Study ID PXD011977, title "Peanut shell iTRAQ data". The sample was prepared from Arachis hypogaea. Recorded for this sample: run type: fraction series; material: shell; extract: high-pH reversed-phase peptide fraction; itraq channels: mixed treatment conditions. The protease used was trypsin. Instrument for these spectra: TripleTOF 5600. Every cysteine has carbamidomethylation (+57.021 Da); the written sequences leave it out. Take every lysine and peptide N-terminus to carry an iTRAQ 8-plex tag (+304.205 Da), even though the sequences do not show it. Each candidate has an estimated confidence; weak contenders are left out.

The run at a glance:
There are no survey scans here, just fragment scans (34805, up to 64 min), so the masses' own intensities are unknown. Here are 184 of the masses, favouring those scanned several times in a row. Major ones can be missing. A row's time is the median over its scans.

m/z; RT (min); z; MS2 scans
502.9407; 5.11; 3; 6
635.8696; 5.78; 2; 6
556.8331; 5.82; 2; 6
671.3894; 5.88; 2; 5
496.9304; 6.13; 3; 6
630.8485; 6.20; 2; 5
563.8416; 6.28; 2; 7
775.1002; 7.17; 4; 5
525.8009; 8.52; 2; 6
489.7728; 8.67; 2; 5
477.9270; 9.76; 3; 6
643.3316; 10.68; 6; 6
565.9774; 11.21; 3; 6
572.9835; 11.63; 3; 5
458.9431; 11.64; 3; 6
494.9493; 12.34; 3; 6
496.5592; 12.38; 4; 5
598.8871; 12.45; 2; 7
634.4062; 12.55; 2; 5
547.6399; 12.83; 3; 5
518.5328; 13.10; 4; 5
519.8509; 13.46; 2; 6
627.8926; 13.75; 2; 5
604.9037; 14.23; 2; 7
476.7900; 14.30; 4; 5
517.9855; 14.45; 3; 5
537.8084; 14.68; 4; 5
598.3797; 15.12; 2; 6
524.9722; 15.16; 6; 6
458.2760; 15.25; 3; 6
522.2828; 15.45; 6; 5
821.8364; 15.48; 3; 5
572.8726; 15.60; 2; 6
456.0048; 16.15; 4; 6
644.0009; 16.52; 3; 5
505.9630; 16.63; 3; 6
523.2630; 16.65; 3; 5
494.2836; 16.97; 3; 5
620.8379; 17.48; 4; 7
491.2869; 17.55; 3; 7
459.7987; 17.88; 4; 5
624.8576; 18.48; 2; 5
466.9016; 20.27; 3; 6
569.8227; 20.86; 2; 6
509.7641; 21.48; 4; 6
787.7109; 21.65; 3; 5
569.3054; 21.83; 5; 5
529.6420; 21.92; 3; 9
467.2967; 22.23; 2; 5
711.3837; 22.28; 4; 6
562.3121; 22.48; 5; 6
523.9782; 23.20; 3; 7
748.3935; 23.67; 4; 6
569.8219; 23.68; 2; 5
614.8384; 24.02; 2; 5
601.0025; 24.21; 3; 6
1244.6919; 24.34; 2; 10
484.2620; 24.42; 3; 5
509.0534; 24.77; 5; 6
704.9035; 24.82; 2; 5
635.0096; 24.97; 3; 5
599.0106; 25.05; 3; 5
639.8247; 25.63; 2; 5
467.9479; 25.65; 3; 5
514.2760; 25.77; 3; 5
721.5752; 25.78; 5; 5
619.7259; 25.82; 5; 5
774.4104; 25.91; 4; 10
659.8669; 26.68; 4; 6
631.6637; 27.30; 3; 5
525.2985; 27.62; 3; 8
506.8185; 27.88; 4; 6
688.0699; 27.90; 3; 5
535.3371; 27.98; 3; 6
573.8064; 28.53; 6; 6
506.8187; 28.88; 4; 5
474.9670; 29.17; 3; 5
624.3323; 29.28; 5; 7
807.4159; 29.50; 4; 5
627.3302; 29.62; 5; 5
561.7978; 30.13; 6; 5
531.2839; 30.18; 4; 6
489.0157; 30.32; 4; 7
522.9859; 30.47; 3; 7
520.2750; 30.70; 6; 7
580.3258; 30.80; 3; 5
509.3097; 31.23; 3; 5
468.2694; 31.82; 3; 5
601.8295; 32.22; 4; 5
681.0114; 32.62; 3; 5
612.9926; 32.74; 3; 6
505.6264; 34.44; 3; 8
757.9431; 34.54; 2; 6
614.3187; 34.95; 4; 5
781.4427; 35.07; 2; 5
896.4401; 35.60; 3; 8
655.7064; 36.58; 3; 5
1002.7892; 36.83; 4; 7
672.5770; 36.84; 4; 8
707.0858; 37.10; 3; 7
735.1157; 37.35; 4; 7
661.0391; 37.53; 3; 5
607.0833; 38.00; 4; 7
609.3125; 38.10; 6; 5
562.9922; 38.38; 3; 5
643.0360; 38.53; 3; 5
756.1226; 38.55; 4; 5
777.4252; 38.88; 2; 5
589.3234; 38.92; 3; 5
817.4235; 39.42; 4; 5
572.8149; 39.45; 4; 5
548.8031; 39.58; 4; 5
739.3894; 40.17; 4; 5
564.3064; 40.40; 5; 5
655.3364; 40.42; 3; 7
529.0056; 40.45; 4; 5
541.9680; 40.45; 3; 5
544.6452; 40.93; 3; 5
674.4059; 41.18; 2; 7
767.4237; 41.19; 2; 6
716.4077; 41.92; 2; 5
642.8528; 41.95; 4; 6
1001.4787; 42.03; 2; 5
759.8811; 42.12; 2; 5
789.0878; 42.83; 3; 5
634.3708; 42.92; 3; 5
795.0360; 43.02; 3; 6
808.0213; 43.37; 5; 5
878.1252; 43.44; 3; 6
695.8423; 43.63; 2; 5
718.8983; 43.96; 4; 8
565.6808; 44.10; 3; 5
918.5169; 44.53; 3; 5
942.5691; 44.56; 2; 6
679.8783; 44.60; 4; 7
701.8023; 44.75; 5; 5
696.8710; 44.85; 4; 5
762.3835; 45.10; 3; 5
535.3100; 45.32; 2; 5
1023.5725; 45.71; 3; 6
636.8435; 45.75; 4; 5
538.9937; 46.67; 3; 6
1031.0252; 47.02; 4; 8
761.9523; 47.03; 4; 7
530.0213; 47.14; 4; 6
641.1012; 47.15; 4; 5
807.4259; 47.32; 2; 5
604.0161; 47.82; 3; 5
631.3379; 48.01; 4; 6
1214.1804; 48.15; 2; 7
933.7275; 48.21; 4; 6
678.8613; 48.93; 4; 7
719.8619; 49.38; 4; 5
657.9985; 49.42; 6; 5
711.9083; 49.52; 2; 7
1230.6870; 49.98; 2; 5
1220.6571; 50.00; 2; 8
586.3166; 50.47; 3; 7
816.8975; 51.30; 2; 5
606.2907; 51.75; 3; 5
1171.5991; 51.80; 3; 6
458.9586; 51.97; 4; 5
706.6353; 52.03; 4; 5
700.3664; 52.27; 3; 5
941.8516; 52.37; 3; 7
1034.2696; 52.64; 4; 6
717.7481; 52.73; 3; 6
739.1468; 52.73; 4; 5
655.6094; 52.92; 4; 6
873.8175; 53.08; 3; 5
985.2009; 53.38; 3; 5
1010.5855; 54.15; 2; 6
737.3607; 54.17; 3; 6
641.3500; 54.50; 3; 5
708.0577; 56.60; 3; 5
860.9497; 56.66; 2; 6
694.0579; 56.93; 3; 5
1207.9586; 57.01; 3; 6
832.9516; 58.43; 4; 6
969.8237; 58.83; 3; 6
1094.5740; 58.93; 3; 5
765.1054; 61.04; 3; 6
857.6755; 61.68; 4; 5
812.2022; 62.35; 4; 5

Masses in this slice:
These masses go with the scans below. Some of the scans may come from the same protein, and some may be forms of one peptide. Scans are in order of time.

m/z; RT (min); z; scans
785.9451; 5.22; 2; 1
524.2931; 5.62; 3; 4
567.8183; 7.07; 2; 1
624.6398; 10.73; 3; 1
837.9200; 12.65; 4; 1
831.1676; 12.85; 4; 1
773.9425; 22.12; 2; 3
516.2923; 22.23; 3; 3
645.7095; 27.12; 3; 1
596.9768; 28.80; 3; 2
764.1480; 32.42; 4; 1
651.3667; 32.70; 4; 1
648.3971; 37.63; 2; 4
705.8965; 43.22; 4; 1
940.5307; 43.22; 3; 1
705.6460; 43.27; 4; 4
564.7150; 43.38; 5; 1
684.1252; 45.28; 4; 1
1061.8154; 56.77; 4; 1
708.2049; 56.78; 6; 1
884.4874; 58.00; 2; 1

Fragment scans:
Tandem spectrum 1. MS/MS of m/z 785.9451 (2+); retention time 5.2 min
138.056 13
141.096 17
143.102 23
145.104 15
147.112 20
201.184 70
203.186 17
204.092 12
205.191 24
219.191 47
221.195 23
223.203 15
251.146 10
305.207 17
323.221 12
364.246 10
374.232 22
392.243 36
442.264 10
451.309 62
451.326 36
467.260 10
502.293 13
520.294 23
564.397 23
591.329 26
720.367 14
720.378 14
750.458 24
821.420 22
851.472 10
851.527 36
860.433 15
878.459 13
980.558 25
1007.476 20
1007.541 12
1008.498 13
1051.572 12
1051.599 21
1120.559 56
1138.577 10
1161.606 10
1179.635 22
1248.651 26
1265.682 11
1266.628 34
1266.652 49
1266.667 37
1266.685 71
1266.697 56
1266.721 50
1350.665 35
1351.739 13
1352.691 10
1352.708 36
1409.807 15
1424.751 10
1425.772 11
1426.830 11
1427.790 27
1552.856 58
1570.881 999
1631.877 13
Leading candidate: SQAETGEIK, 99%
From: Ribulose bisphosphate carboxylase large chain (Ahy_B02g059664, A0A445AH34)
Ion assignments:
ion	m/z
p	1570.881
b8	1120.559
y1	451.326
b1	392.243
y5	851.527
b3	591.329
y6	980.558
y4	750.458
b2	520.294
y2	564.397
b5	821.420
y8	1179.635
y7	1051.599
b7	1007.476
tag ion	305.207
b6-18	860.433
b4	720.378
b2-18	502.293
b6	878.459
a1	364.246

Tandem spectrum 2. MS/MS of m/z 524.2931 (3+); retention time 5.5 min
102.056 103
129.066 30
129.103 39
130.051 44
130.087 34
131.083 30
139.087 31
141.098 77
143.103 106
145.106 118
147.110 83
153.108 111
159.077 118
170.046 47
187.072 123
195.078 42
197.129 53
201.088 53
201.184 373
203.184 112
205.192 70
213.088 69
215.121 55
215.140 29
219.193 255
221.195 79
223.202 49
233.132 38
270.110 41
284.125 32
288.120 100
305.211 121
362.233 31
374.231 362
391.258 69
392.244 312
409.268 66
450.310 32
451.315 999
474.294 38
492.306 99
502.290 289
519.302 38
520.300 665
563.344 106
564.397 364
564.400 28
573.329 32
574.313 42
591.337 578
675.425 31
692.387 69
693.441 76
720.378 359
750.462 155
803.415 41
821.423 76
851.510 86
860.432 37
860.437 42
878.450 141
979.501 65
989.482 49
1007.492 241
Same neutral mass as scan 1, at another charge and at about the same time. The peaks in common include scan 1's b4, b5, b6, b7, y1, y2, y4 and y5.
Leading candidate: SQAETGEIK, 99%
From: Ribulose bisphosphate carboxylase large chain (Ahy_B02g059664, A0A445AH34)
Ion assignments:
ion	m/z
y1	451.315
b2	520.300
b3	591.337
b4	720.378
b1	392.244
b2-18	502.290
b7	1007.492
y4	750.462
b6	878.450
GE internal	187.072
tag ion	305.211
TG internal	159.077
a3	563.344
a2	492.306
y5	851.510
b5	821.423
y3	693.441
a4	692.387
a7	979.501
b7-18	989.482
b6-18	860.437
b3-17	574.313
b5-18	803.415
b3-18	573.329
y3-18	675.425
y2	564.400

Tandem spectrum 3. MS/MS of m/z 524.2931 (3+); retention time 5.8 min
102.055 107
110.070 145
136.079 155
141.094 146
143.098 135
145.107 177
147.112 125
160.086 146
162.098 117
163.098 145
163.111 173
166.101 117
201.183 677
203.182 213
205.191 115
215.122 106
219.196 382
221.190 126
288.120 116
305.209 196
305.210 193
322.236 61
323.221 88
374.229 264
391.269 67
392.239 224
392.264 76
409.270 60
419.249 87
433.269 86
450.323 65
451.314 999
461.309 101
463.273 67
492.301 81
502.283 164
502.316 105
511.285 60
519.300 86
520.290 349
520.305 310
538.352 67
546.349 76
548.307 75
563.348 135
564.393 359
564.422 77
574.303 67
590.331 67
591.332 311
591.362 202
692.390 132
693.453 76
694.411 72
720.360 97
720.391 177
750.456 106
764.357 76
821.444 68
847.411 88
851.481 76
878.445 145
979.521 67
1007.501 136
Same precursor as scan 2 and at about the same time. Shared peaks include scan 2's b3, b4, b6, b7, y1, y2, y3 and y4.
Leading candidate: SQAETGEIK, 99%
From: Ribulose bisphosphate carboxylase large chain (Ahy_B02g059664, A0A445AH34)
Ion assignments:
ion	m/z
y1	451.314
y2	564.393
b3	591.332
b2	520.305
b1	392.239
tag ion	305.210
b4	720.391
b2-18	502.283
b6	878.445
b7	1007.501
a3	563.348
a4	692.390
ETG internal	288.120
imm E	102.055
y4	750.456
a2	492.301
y3	693.453
b5	821.444
b3-17	574.303
y8^2	590.331

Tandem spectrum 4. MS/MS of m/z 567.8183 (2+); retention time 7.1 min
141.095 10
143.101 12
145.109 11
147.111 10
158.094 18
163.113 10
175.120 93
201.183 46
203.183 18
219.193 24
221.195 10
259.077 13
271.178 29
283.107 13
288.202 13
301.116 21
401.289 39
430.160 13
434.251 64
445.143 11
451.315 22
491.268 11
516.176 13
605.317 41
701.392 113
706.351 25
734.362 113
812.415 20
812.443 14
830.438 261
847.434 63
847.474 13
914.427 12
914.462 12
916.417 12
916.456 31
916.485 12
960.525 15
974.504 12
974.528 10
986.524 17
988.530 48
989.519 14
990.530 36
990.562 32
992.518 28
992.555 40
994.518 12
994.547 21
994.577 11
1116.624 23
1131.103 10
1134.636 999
Leading candidate: EGNEIIR, 99%
From: Ribulose bisphosphate carboxylase large chain (Ahy_B02g059664, A0A445AH34)
Ion assignments:
ion	m/z
p	1134.636
b4	734.362
y6	701.392
y1	175.120
b1	434.251
b5	847.434
b3	605.317
y3	401.289
y2-17	271.178
GNE internal	301.116
y1-17	158.094
b6	960.525
y2	288.202
b2	491.268

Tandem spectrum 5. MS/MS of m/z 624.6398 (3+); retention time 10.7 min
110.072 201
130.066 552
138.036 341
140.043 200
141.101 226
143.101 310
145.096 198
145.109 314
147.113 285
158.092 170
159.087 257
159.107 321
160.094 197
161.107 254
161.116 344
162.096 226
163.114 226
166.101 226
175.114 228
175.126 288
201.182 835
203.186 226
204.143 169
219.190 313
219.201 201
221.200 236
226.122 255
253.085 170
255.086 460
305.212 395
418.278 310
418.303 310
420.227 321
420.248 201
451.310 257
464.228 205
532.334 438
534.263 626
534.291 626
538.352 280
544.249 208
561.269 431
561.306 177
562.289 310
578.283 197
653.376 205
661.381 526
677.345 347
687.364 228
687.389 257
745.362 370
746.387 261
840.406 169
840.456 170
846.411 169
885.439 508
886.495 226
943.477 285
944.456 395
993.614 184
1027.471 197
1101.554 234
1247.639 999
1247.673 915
Leading candidate: no confident match

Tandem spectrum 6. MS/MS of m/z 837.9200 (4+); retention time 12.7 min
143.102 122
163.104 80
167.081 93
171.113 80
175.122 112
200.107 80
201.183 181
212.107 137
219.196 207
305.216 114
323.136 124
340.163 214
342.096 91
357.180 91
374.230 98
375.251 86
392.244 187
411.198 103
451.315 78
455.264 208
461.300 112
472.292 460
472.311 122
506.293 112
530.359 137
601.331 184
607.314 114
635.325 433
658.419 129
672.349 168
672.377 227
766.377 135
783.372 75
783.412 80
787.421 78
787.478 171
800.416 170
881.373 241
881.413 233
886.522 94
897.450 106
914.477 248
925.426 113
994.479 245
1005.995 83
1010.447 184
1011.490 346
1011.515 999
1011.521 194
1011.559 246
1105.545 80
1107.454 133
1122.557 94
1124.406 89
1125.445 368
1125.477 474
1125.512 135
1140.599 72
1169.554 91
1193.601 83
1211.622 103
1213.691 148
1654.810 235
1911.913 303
Leading candidate: SNEMDEDPKQEVQAQPNQAEPTVR, 99%
From: a variant or close relative of Tr-type G domain-containing protein (Ahy_A03g010752, A0A445DNE3)
Ion assignments:
ion	m/z
b7	1125.477
y4	472.292
b3	635.325
b11	1911.913
y8	914.477
y9-17	994.479
b9	1654.810
b5	881.413
y6	672.377
QPN internal	340.163
y4-17	455.264
y9	1011.521
b1	392.244
y5	601.331
b6	1010.447
y7	800.416
PK internal	530.359
b4	766.377
b7-18	1107.454
PKQ internal	658.419
y1	175.122
b2	506.293
y8-17	897.450
AQPN internal	411.198
y10-17	1122.557
b15^2	1169.554
QEV internal	357.180
b12^2	1005.995
y11-17	1193.601
y7-17	783.412
b14^2	1105.545

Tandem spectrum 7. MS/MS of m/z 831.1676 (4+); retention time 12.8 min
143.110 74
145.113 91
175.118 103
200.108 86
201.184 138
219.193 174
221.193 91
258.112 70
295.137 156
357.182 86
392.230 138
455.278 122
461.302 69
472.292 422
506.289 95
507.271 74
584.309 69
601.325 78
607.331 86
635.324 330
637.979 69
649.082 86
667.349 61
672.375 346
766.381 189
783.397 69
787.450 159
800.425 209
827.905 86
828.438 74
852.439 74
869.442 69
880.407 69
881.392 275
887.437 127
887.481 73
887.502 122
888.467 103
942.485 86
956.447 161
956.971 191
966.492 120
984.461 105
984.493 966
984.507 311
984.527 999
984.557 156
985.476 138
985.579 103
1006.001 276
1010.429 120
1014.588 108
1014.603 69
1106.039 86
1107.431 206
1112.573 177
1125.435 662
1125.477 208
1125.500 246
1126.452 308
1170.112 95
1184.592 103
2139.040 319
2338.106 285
Leading candidate: SNEMDEDPKQEVQAQPSQAEPTVR, 99%
From: Tr-type G domain-containing protein (Ahy_A03g010752, A0A445DNE3)
Ion assignments:
ion	m/z
y4	472.292
y6	672.375
b3	635.324
b13	2139.040
y9	984.507
b15	2338.106
b12^2	1006.001
b5	881.392
y7	800.425
b7	1125.477
b4	766.381
y10	1112.573
b11^2	956.447
y9-18	966.492
b6	1010.429
PKQEVQ internal	1014.588
y1	175.118
b2	506.289
a3	607.331
b9^2	827.905
y5	601.325
y8-18	869.442
y5-17	584.309
y7-17	783.397

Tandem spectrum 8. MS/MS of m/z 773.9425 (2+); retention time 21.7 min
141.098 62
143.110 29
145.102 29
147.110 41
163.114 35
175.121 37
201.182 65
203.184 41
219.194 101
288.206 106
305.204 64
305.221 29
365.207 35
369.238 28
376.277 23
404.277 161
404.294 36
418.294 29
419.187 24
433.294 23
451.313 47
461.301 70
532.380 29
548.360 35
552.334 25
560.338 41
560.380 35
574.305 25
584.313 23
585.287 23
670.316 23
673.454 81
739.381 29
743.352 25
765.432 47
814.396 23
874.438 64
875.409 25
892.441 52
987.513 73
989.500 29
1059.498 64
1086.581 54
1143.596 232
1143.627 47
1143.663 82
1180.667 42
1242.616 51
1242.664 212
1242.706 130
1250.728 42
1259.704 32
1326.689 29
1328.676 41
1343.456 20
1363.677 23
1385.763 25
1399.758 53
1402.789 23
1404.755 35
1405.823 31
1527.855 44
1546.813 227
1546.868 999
Leading candidate: VGVLTGNQGEIR, 99%
From: Peroxidase (Ahy_B01g055054, A0A445AUY4)
Ion assignments:
ion	m/z
y11	1143.596
b10-17	1242.664
b1	404.277
y2	288.206
b4	673.454
y9	987.513
b2	461.301
y8	874.438
y10	1086.581
p-17^2	765.432
y1	175.121
b3	560.380
b10	1259.704
a3	532.380
y5-18	584.313

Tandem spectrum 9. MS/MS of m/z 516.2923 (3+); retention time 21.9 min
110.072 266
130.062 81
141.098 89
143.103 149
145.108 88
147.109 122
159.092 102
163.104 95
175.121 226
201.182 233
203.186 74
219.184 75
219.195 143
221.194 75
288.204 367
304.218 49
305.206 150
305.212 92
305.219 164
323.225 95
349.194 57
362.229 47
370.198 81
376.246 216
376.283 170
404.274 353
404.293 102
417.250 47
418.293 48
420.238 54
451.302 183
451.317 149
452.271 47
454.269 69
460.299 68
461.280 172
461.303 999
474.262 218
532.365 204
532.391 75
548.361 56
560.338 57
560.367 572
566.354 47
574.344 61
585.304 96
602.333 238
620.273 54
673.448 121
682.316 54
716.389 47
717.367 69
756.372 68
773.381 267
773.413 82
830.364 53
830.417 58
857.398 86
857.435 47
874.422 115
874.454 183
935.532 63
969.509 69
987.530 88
The same neutral mass as scan 8, at another charge and at about the same time. Recurring here: scan 8's b1, b2, b3, b4, y1, y2, y8 and y9.
Leading candidate: VGVLTGNQGEIR, 99%
From: Peroxidase (Ahy_B01g055054, A0A445AUY4)
Ion assignments:
ion	m/z
b2	461.303
b3	560.367
y2	288.204
b1	404.274
y7	773.381
y5	602.333
y1	175.121
y4	474.262
a1	376.283
b4	673.448
y8	874.422
y5-17	585.304
tag ion	305.212
y9	987.530
y8-17	857.398
y9-18	969.509
y7-17	756.372
y3	417.250

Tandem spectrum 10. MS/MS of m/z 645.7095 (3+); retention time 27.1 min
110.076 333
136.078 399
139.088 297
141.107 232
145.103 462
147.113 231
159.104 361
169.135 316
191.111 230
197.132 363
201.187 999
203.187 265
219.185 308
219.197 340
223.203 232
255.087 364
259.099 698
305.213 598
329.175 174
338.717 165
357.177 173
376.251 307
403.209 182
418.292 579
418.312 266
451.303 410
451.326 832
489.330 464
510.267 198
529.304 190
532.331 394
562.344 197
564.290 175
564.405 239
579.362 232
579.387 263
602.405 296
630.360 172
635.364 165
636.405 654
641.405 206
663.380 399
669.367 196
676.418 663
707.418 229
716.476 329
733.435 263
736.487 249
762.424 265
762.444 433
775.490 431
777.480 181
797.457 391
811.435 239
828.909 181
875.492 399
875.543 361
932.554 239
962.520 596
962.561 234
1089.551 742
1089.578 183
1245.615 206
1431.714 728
Leading candidate: IAINMDPVTPQK, 99%
From: Peroxidase (Ahy_B01g055054, A0A445AUY4)
Ion assignments:
ion	m/z
y1	451.326
y3	676.418
tag ion	305.213
b6	962.520
b1	418.292
b2	489.330
b3	602.405
y2	579.387
y2-17	562.344
y4	777.480
y3^2	338.717

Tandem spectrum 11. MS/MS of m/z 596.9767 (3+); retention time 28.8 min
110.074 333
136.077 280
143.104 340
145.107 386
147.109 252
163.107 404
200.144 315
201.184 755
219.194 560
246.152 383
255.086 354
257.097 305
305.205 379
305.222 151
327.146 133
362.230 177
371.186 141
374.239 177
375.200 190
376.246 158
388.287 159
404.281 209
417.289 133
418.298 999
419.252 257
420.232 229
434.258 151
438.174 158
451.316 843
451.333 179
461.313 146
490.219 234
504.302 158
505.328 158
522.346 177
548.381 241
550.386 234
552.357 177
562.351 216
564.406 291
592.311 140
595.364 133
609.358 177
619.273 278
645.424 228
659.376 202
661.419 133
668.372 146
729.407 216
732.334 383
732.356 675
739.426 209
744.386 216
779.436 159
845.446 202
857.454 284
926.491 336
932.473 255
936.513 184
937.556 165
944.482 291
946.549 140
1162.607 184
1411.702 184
Leading candidate: IVD(-h2o)DQSILEDEAR, 45% or IVDD(-h2o)QSILEDEAR, 45%
From: fructokinase (Ahy_B08g094306, A0A444Y8R8)
Ion assignments, taking the likeliest candidate:
ion	m/z
b1	418.298
y6	732.356
y2	246.152
b6-18	926.491
b6	944.482
b5	857.454
y5	619.273
y8	932.473
y4	490.219
b4	729.407
y7	845.446
y3	375.200

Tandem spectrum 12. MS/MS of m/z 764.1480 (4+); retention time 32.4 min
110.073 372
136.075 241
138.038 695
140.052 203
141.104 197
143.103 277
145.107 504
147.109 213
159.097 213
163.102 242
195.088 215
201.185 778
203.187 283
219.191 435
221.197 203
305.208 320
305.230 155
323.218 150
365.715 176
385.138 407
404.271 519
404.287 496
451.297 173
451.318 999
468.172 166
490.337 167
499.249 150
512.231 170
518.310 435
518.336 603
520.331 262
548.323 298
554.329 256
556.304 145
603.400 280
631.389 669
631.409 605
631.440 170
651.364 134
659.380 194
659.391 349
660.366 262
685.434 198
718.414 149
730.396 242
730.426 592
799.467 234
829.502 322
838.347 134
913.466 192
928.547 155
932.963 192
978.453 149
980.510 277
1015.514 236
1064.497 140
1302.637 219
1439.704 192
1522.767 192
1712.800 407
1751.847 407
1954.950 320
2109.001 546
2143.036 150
Leading candidate: GTQSVEFSREPNN(deam)LYNLNSFK, 20% or GTQSVEFSREPN(deam)NLYNLNSFK, 15%
From: 60S ribosomal protein (Ahy_B09g095098, A0A444XCX8), if the peptide is right
Ion assignments, taking the likeliest candidate:
ion	m/z
y1	451.318
b13	1751.847
b4-18	660.366
imm Y	136.075
y4	799.467
b11	1522.767
b14^2	932.963

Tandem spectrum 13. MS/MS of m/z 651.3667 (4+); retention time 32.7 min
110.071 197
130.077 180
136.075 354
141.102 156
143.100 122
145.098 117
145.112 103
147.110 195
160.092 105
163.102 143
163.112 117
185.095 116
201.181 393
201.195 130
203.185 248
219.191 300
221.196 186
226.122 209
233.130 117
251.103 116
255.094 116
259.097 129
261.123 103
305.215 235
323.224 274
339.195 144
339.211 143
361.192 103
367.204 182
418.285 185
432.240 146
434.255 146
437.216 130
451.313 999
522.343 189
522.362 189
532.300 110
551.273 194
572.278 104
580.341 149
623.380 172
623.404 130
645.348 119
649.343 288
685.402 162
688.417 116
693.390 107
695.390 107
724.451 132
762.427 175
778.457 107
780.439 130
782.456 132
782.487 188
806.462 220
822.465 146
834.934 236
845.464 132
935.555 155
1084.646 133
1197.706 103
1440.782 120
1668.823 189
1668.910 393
Leading candidate: ENTLTLGAQHALDPLTTAK, 99%
From: Mitochondrial outer membrane protein porin (Ahy_B04g073346, A0A444ZQB7)
Ion assignments:
ion	m/z
y1	451.313
b13	1668.910
b3	649.343
b13^2	834.934
tag ion	305.215
imm H	110.071
y2	522.362
b4	762.427
b1	434.255
b5-18	845.464
y4	724.451
HALD internal	437.216
y3	623.404
b11	1440.782

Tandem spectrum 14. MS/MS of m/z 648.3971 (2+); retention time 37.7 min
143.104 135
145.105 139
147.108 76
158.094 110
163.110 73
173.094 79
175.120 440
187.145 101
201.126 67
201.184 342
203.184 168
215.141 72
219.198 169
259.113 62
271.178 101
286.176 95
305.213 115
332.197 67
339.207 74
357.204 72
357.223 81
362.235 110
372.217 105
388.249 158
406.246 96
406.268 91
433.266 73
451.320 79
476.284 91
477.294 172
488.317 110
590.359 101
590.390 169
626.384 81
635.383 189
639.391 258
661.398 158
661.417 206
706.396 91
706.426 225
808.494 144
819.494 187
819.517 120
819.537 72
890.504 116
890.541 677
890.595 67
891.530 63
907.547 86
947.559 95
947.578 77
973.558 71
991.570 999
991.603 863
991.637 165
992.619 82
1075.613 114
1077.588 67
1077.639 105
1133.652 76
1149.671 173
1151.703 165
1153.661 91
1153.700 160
Leading candidate: TALAFVTLR, 99%
From: fructokinase (Ahy_B08g094306, A0A444Y8R8)
Ion assignments:
ion	m/z
y8	890.541
y1	175.120
p-18^2	639.391
y6	706.426
b4	661.417
y5	635.383
b2	477.294
b3	590.390
b5	808.494
y7	819.517
tag ion	305.213
y1-17	158.094
y4	488.317
y3-17	372.217
y2-17	271.178
b1	406.268
b6	907.547
LAF internal	332.197

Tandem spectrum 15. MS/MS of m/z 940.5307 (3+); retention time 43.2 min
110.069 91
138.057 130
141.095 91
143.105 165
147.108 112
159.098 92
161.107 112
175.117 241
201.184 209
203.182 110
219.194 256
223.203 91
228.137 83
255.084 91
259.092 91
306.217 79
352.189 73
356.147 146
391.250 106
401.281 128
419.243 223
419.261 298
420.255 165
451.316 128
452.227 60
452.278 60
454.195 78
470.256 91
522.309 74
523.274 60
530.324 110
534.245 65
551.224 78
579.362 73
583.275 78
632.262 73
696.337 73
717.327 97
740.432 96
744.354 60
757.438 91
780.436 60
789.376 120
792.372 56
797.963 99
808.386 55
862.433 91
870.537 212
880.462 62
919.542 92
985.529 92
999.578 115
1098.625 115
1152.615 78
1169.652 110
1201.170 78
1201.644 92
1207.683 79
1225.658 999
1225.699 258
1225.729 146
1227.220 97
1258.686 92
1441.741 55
Leading candidate: NPSADM(ox)LLKPEELNLELIR, 90%
From: fructokinase (Ahy_B08g094306, A0A444Y8R8)
Ion assignments:
ion	m/z
b1	419.261
y10	1225.699
y1	175.117
y7	870.537
y3	401.281
y8	999.578
y4	530.324
b9^2	797.963
y6-17	740.432
b16-17^2	1201.644
ELNL internal	470.256
y10-18	1207.683
y18^2	1201.170

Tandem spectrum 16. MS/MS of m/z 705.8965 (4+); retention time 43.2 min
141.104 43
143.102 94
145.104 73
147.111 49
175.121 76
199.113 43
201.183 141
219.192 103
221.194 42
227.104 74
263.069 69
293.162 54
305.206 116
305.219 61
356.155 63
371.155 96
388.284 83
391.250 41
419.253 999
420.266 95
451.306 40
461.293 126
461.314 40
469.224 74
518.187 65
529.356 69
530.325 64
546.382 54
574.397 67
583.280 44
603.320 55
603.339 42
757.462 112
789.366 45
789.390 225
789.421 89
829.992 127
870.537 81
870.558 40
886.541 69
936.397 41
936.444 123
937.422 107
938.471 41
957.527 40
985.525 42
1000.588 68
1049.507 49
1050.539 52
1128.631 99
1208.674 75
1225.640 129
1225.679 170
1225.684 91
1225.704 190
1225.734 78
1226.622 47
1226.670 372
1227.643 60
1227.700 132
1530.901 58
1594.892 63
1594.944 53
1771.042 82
Leading candidate: NPSADM(ox)LLKPEELNLELIR with an M+1 precursor, 85%
From: fructokinase (Ahy_B08g094306, A0A444Y8R8)
Ion assignments:
ion	m/z
b1	419.253
b5	789.390
y10	1225.679
b6	936.444
y6	757.462
y9	1128.631
PSAD internal	371.155
y12	1771.042
y7	870.537
y1	175.121
y10-17	1208.674
PEEL internal	469.224
PSADM(ox) internal	518.187
y4	530.325
b9	1594.892
b9-64	1530.901
b7	1049.507
b3	603.339
b7-64	985.525

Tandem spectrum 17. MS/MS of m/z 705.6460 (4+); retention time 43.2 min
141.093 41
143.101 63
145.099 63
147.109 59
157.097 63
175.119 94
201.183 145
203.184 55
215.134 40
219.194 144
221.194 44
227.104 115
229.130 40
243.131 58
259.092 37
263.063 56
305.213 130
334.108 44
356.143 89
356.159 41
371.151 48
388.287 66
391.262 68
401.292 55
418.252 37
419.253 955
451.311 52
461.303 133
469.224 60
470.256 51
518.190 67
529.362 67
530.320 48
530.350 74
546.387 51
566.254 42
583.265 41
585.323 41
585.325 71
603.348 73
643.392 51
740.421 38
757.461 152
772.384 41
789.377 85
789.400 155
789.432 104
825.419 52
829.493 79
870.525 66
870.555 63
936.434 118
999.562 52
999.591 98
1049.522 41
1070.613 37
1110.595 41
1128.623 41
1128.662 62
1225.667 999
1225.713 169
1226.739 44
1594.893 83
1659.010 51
The same neutral mass as scan 15, at another charge and at about the same time. The peaks in common include scan 15's b1, y1, y3, y4, y7 and y8.
Leading candidate: NPSADM(ox)LLKPEELNLELIR, 99%
From: fructokinase (Ahy_B08g094306, A0A444Y8R8)
Ion assignments:
ion	m/z
y10	1225.667
b1	419.253
b5	789.400
y6	757.461
tag ion	305.213
b6	936.434
PE internal	227.104
b9-17^2	789.432
y8	999.591
y1	175.119
PEE internal	356.143
b9	1594.893
y11^2	829.493
b3	603.348
b3-18	585.325
a1	391.262
PSADM(ox) internal	518.190
y7	870.555
y3	401.292
LK internal	546.387
y4	530.320
ADM(ox) internal	334.108
b5-17	772.384
y9-18	1110.595
y9	1128.623
b7	1049.522
y6-17	740.421
EE internal	259.092

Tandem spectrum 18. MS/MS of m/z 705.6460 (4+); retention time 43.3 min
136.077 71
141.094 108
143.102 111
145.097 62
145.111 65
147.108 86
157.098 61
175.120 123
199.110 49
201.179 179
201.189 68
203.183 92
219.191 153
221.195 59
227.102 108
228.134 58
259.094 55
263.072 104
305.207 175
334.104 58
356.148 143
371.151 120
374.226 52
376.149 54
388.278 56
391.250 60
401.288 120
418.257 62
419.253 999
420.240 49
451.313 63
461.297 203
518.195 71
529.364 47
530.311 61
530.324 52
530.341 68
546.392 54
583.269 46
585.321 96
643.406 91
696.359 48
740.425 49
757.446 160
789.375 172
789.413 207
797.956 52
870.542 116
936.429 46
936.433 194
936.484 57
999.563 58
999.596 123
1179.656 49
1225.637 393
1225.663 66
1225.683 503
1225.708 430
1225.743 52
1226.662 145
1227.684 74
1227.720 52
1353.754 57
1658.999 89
The same precursor as scan 17 and at about the same time. The peaks in common include that scan's b6, y1, y3, y4, y6, y7, y8 and y10.
Leading candidate: NPSADM(ox)LLKPEELNLELIR, 99%
From: fructokinase (Ahy_B08g094306, A0A444Y8R8)
Ion assignments:
ion	m/z
b1	419.253
y10	1225.683
b5	789.413
b6	936.433
y6	757.446
PEE internal	356.148
y1	175.120
y8	999.596
y3	401.288
y7	870.542
b3-18	585.321
y5	643.406
PSADM(ox) internal	518.195
ADM(ox) internal	334.104
b9^2	797.956
y4	530.324
y6-17	740.425
PEELNL internal	696.359
PEELN internal	583.269

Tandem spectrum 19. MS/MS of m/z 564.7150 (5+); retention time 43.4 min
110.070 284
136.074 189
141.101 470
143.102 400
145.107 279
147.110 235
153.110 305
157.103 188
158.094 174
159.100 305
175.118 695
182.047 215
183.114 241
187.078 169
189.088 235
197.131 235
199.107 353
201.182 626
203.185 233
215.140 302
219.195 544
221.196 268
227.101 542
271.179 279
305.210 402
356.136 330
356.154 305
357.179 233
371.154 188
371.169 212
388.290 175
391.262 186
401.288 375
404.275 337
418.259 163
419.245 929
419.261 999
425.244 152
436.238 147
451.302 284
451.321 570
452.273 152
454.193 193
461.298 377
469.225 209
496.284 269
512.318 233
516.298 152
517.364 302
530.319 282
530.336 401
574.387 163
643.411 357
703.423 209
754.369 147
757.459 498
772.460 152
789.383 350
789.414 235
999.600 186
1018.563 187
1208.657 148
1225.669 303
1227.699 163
The same neutral mass as scan 17, in a different charge state and at about the same time. Shared peaks include scan 17's b1, b5, y1, y3, y6, y8 and y10.
Leading candidate: NPSADM(ox)LLKPEELNLELIR, 99%
From: fructokinase (Ahy_B08g094306, A0A444Y8R8)
Ion assignments:
ion	m/z
b1	419.261
y1	175.118
y6	757.459
y4	530.336
y3	401.288
y5	643.411
y10	1225.669
y2-17	271.179
b5	789.414
ELN internal	357.179
y4-18	512.318
PSAD internal	371.154
a1	391.262
y8	999.600
y1-17	158.094
y10-17	1208.657

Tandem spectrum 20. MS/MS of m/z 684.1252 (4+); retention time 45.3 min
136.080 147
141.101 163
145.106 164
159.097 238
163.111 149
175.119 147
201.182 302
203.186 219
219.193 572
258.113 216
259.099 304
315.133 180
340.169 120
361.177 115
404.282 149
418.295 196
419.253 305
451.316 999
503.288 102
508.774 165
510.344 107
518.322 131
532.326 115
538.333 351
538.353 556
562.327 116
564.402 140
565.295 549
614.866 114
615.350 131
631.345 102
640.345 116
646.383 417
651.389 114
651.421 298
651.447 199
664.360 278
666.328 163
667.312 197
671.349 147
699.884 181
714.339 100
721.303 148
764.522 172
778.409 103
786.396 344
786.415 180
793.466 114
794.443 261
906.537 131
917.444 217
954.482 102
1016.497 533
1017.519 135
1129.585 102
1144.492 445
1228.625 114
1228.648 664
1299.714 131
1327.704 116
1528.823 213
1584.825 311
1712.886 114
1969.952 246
Leading candidate: EQSHMVIVVAEGAGQELLSK, 99%
From: ATP-dependent 6-phosphofructokinase (PFK, A0A445CFH7)
Ion assignments:
ion	m/z
y1	451.316
b8	1228.648
y2	538.353
b7^2	565.295
b6	1016.497
b4	786.396
b12	1584.825
b9^2	664.360
y13-17^2	794.443
b16	1969.952
b5	917.444
y3	651.447
b10^2	699.884
y4	764.522
b9	1327.704
b14	1712.886
b3-18	631.345
b7	1129.585

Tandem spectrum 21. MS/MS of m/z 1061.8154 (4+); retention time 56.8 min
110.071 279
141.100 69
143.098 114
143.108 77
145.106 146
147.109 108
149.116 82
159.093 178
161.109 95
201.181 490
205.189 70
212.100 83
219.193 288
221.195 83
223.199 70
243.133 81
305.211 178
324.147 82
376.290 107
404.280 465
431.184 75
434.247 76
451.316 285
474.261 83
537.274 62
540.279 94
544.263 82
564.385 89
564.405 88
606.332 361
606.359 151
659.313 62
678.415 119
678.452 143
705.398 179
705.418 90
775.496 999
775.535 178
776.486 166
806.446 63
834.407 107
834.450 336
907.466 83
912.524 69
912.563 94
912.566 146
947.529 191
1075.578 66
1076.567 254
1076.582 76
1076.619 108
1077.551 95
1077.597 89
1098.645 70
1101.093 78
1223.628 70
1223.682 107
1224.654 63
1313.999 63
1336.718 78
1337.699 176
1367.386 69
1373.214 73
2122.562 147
Leading candidate: VSDVELEFLTESDKIDDEAAMSLWHPNLK, 99%
From: fructokinase (Ahy_B08g094306, A0A444Y8R8)
Ion assignments:
ion	m/z
y4	775.496
b1	404.280
b3	606.332
b5	834.450
y1	451.316
imm H	110.071
b6	947.529
imm W	159.093
tag ion	305.211
y7^2	606.359
y3	678.452
a1	376.290
y5	912.563
b4	705.418
y2	564.405
WH internal	324.147
EL internal	243.133
b14^2	1101.093
b9	1336.718
b7	1076.582
y6	1098.645
b8	1223.628

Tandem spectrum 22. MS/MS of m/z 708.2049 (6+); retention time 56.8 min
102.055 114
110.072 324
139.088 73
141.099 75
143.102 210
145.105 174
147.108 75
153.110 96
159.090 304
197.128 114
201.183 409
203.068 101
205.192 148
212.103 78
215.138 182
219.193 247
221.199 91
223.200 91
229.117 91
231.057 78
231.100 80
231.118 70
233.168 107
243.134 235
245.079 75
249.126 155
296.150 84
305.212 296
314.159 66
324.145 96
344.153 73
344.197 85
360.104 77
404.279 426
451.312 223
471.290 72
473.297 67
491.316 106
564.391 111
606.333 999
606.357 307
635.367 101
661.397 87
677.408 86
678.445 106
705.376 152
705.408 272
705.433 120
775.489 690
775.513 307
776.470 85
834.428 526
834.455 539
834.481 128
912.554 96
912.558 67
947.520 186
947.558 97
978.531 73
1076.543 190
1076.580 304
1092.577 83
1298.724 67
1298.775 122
Same neutral mass as scan 21, at another charge and at about the same time. Recurring here: that scan's b5, b6, b7, y1, y3, y4, y5 and y7^2.
Leading candidate: VSDVELEFLTESDKIDDEAAMSLWHPNLK, 90%
From: fructokinase (Ahy_B08g094306, A0A444Y8R8)
Ion assignments:
ion	m/z
b3	606.333
y4	775.489
b5	834.455
b1	404.279
imm H	110.072
y7^2	606.357
b7	1076.580
imm W	159.090
tag ion	305.212
b4	705.408
EL internal	243.134
y1	451.312
b6	947.520
LT internal	215.138
p-17^6	705.376
y8	1298.775
LT-18 internal	197.128
imm E	102.055
y3	678.445
b2	491.316
SDK internal	635.367
WH internal	324.145
VE internal	229.117
a4	677.408
WH-28 internal	296.150
b14-17^2	1092.577
PN internal	212.103
DDE internal	360.104
DE internal	245.079
y5	912.558
b2-18	473.297

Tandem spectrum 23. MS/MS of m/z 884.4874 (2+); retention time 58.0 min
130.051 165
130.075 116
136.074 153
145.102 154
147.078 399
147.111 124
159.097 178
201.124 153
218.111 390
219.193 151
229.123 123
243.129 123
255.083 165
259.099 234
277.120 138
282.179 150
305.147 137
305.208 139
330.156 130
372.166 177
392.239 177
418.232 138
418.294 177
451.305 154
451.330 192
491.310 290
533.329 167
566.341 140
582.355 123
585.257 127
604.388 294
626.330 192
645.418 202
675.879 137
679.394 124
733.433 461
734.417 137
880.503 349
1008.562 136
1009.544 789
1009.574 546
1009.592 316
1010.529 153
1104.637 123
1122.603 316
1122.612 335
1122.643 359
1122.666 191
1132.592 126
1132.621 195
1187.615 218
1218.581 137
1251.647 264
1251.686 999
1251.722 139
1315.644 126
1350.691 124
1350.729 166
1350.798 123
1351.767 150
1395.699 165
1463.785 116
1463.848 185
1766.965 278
Leading candidate: SVLEFEIEVLSAQ, 99%
From: peptidylprolyl isomerase (Ahy_A10g050846, A0A445BAK9)
Ion assignments:
ion	m/z
b8	1251.686
b6	1009.544
b4	733.433
y1	147.078
y2	218.111
b7	1122.643
b5	880.503
b3	604.388
b2	491.310
b10	1463.848
b1	392.239
b9	1350.729
y1-17	130.051
tag ion	305.208
y4	418.232
y3	305.147
b7-18	1104.637

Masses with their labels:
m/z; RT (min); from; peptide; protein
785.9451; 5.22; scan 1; SQAETGEIK; Ribulose bisphosphate carboxylase large chain (A0A445AH34)
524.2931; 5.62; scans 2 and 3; SQAETGEIK; Ribulose bisphosphate carboxylase large chain (A0A445AH34)
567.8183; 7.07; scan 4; EGNEIIR; Ribulose bisphosphate carboxylase large chain (A0A445AH34)
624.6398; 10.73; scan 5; not assigned; -
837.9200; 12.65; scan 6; SNEMDEDPKQEVQAQPNQAEPTVR; a variant or close relative of Tr-type G domain-containing protein (A0A445DNE3)
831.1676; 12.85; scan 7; SNEMDEDPKQEVQAQPSQAEPTVR; Tr-type G domain-containing protein (A0A445DNE3)
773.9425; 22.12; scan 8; VGVLTGNQGEIR; Peroxidase (A0A445AUY4)
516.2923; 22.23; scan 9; VGVLTGNQGEIR; Peroxidase (A0A445AUY4)
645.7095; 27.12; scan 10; IAINMDPVTPQK; Peroxidase (A0A445AUY4)
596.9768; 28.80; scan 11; IVD(-h2o)DQSILEDEAR (site uncertain); fructokinase (A0A444Y8R8)
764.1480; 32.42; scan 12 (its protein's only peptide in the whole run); GTQSVEFSREPNN(deam)LYNLNSFK (only a guess); 60S ribosomal protein (A0A444XCX8), if the peptide is right (rests on one peptide)
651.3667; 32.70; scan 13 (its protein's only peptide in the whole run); ENTLTLGAQHALDPLTTAK; Mitochondrial outer membrane protein porin (A0A444ZQB7) (rests on one peptide)
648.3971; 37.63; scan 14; TALAFVTLR; fructokinase (A0A444Y8R8)
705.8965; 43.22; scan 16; NPSADM(ox)LLKPEELNLELIR with an M+1 precursor; fructokinase (A0A444Y8R8)
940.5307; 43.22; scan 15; NPSADM(ox)LLKPEELNLELIR; fructokinase (A0A444Y8R8)
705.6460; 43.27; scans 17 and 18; NPSADM(ox)LLKPEELNLELIR; fructokinase (A0A444Y8R8)
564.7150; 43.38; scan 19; NPSADM(ox)LLKPEELNLELIR; fructokinase (A0A444Y8R8)
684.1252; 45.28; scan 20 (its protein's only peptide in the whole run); EQSHMVIVVAEGAGQELLSK; PFK (rests on one peptide)
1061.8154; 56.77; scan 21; VSDVELEFLTESDKIDDEAAMSLWHPNLK; fructokinase (A0A444Y8R8)
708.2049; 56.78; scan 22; VSDVELEFLTESDKIDDEAAMSLWHPNLK; fructokinase (A0A444Y8R8)
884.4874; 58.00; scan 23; SVLEFEIEVLSAQ; peptidylprolyl isomerase (A0A445BAK9)

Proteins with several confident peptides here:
- Scans 1, 2, 3 and 4: 2 peptides of Ribulose bisphosphate carboxylase large chain (Ahy_B02g059664, A0A445AH34). These scans cover residues 235-243 and 447-453 of its 482 residues.
- Scans 6 and 7: 2 peptides of Tr-type G domain-containing protein (Ahy_A03g010752, A0A445DNE3) or of its close relatives.
- Scans 8, 9 and 10: 2 peptides of Peroxidase (Ahy_B01g055054, A0A445AUY4). These scans cover residues 243-254 and 310-321 of its 328 residues.
- Scans 11, 14, 15, 16, 17, 18, 19, 21 and 22: 4 peptides of fructokinase (Ahy_B08g094306, A0A444Y8R8). These scans cover residues 99-107, 119-137, 205-233 and 280-292 of its 330 residues.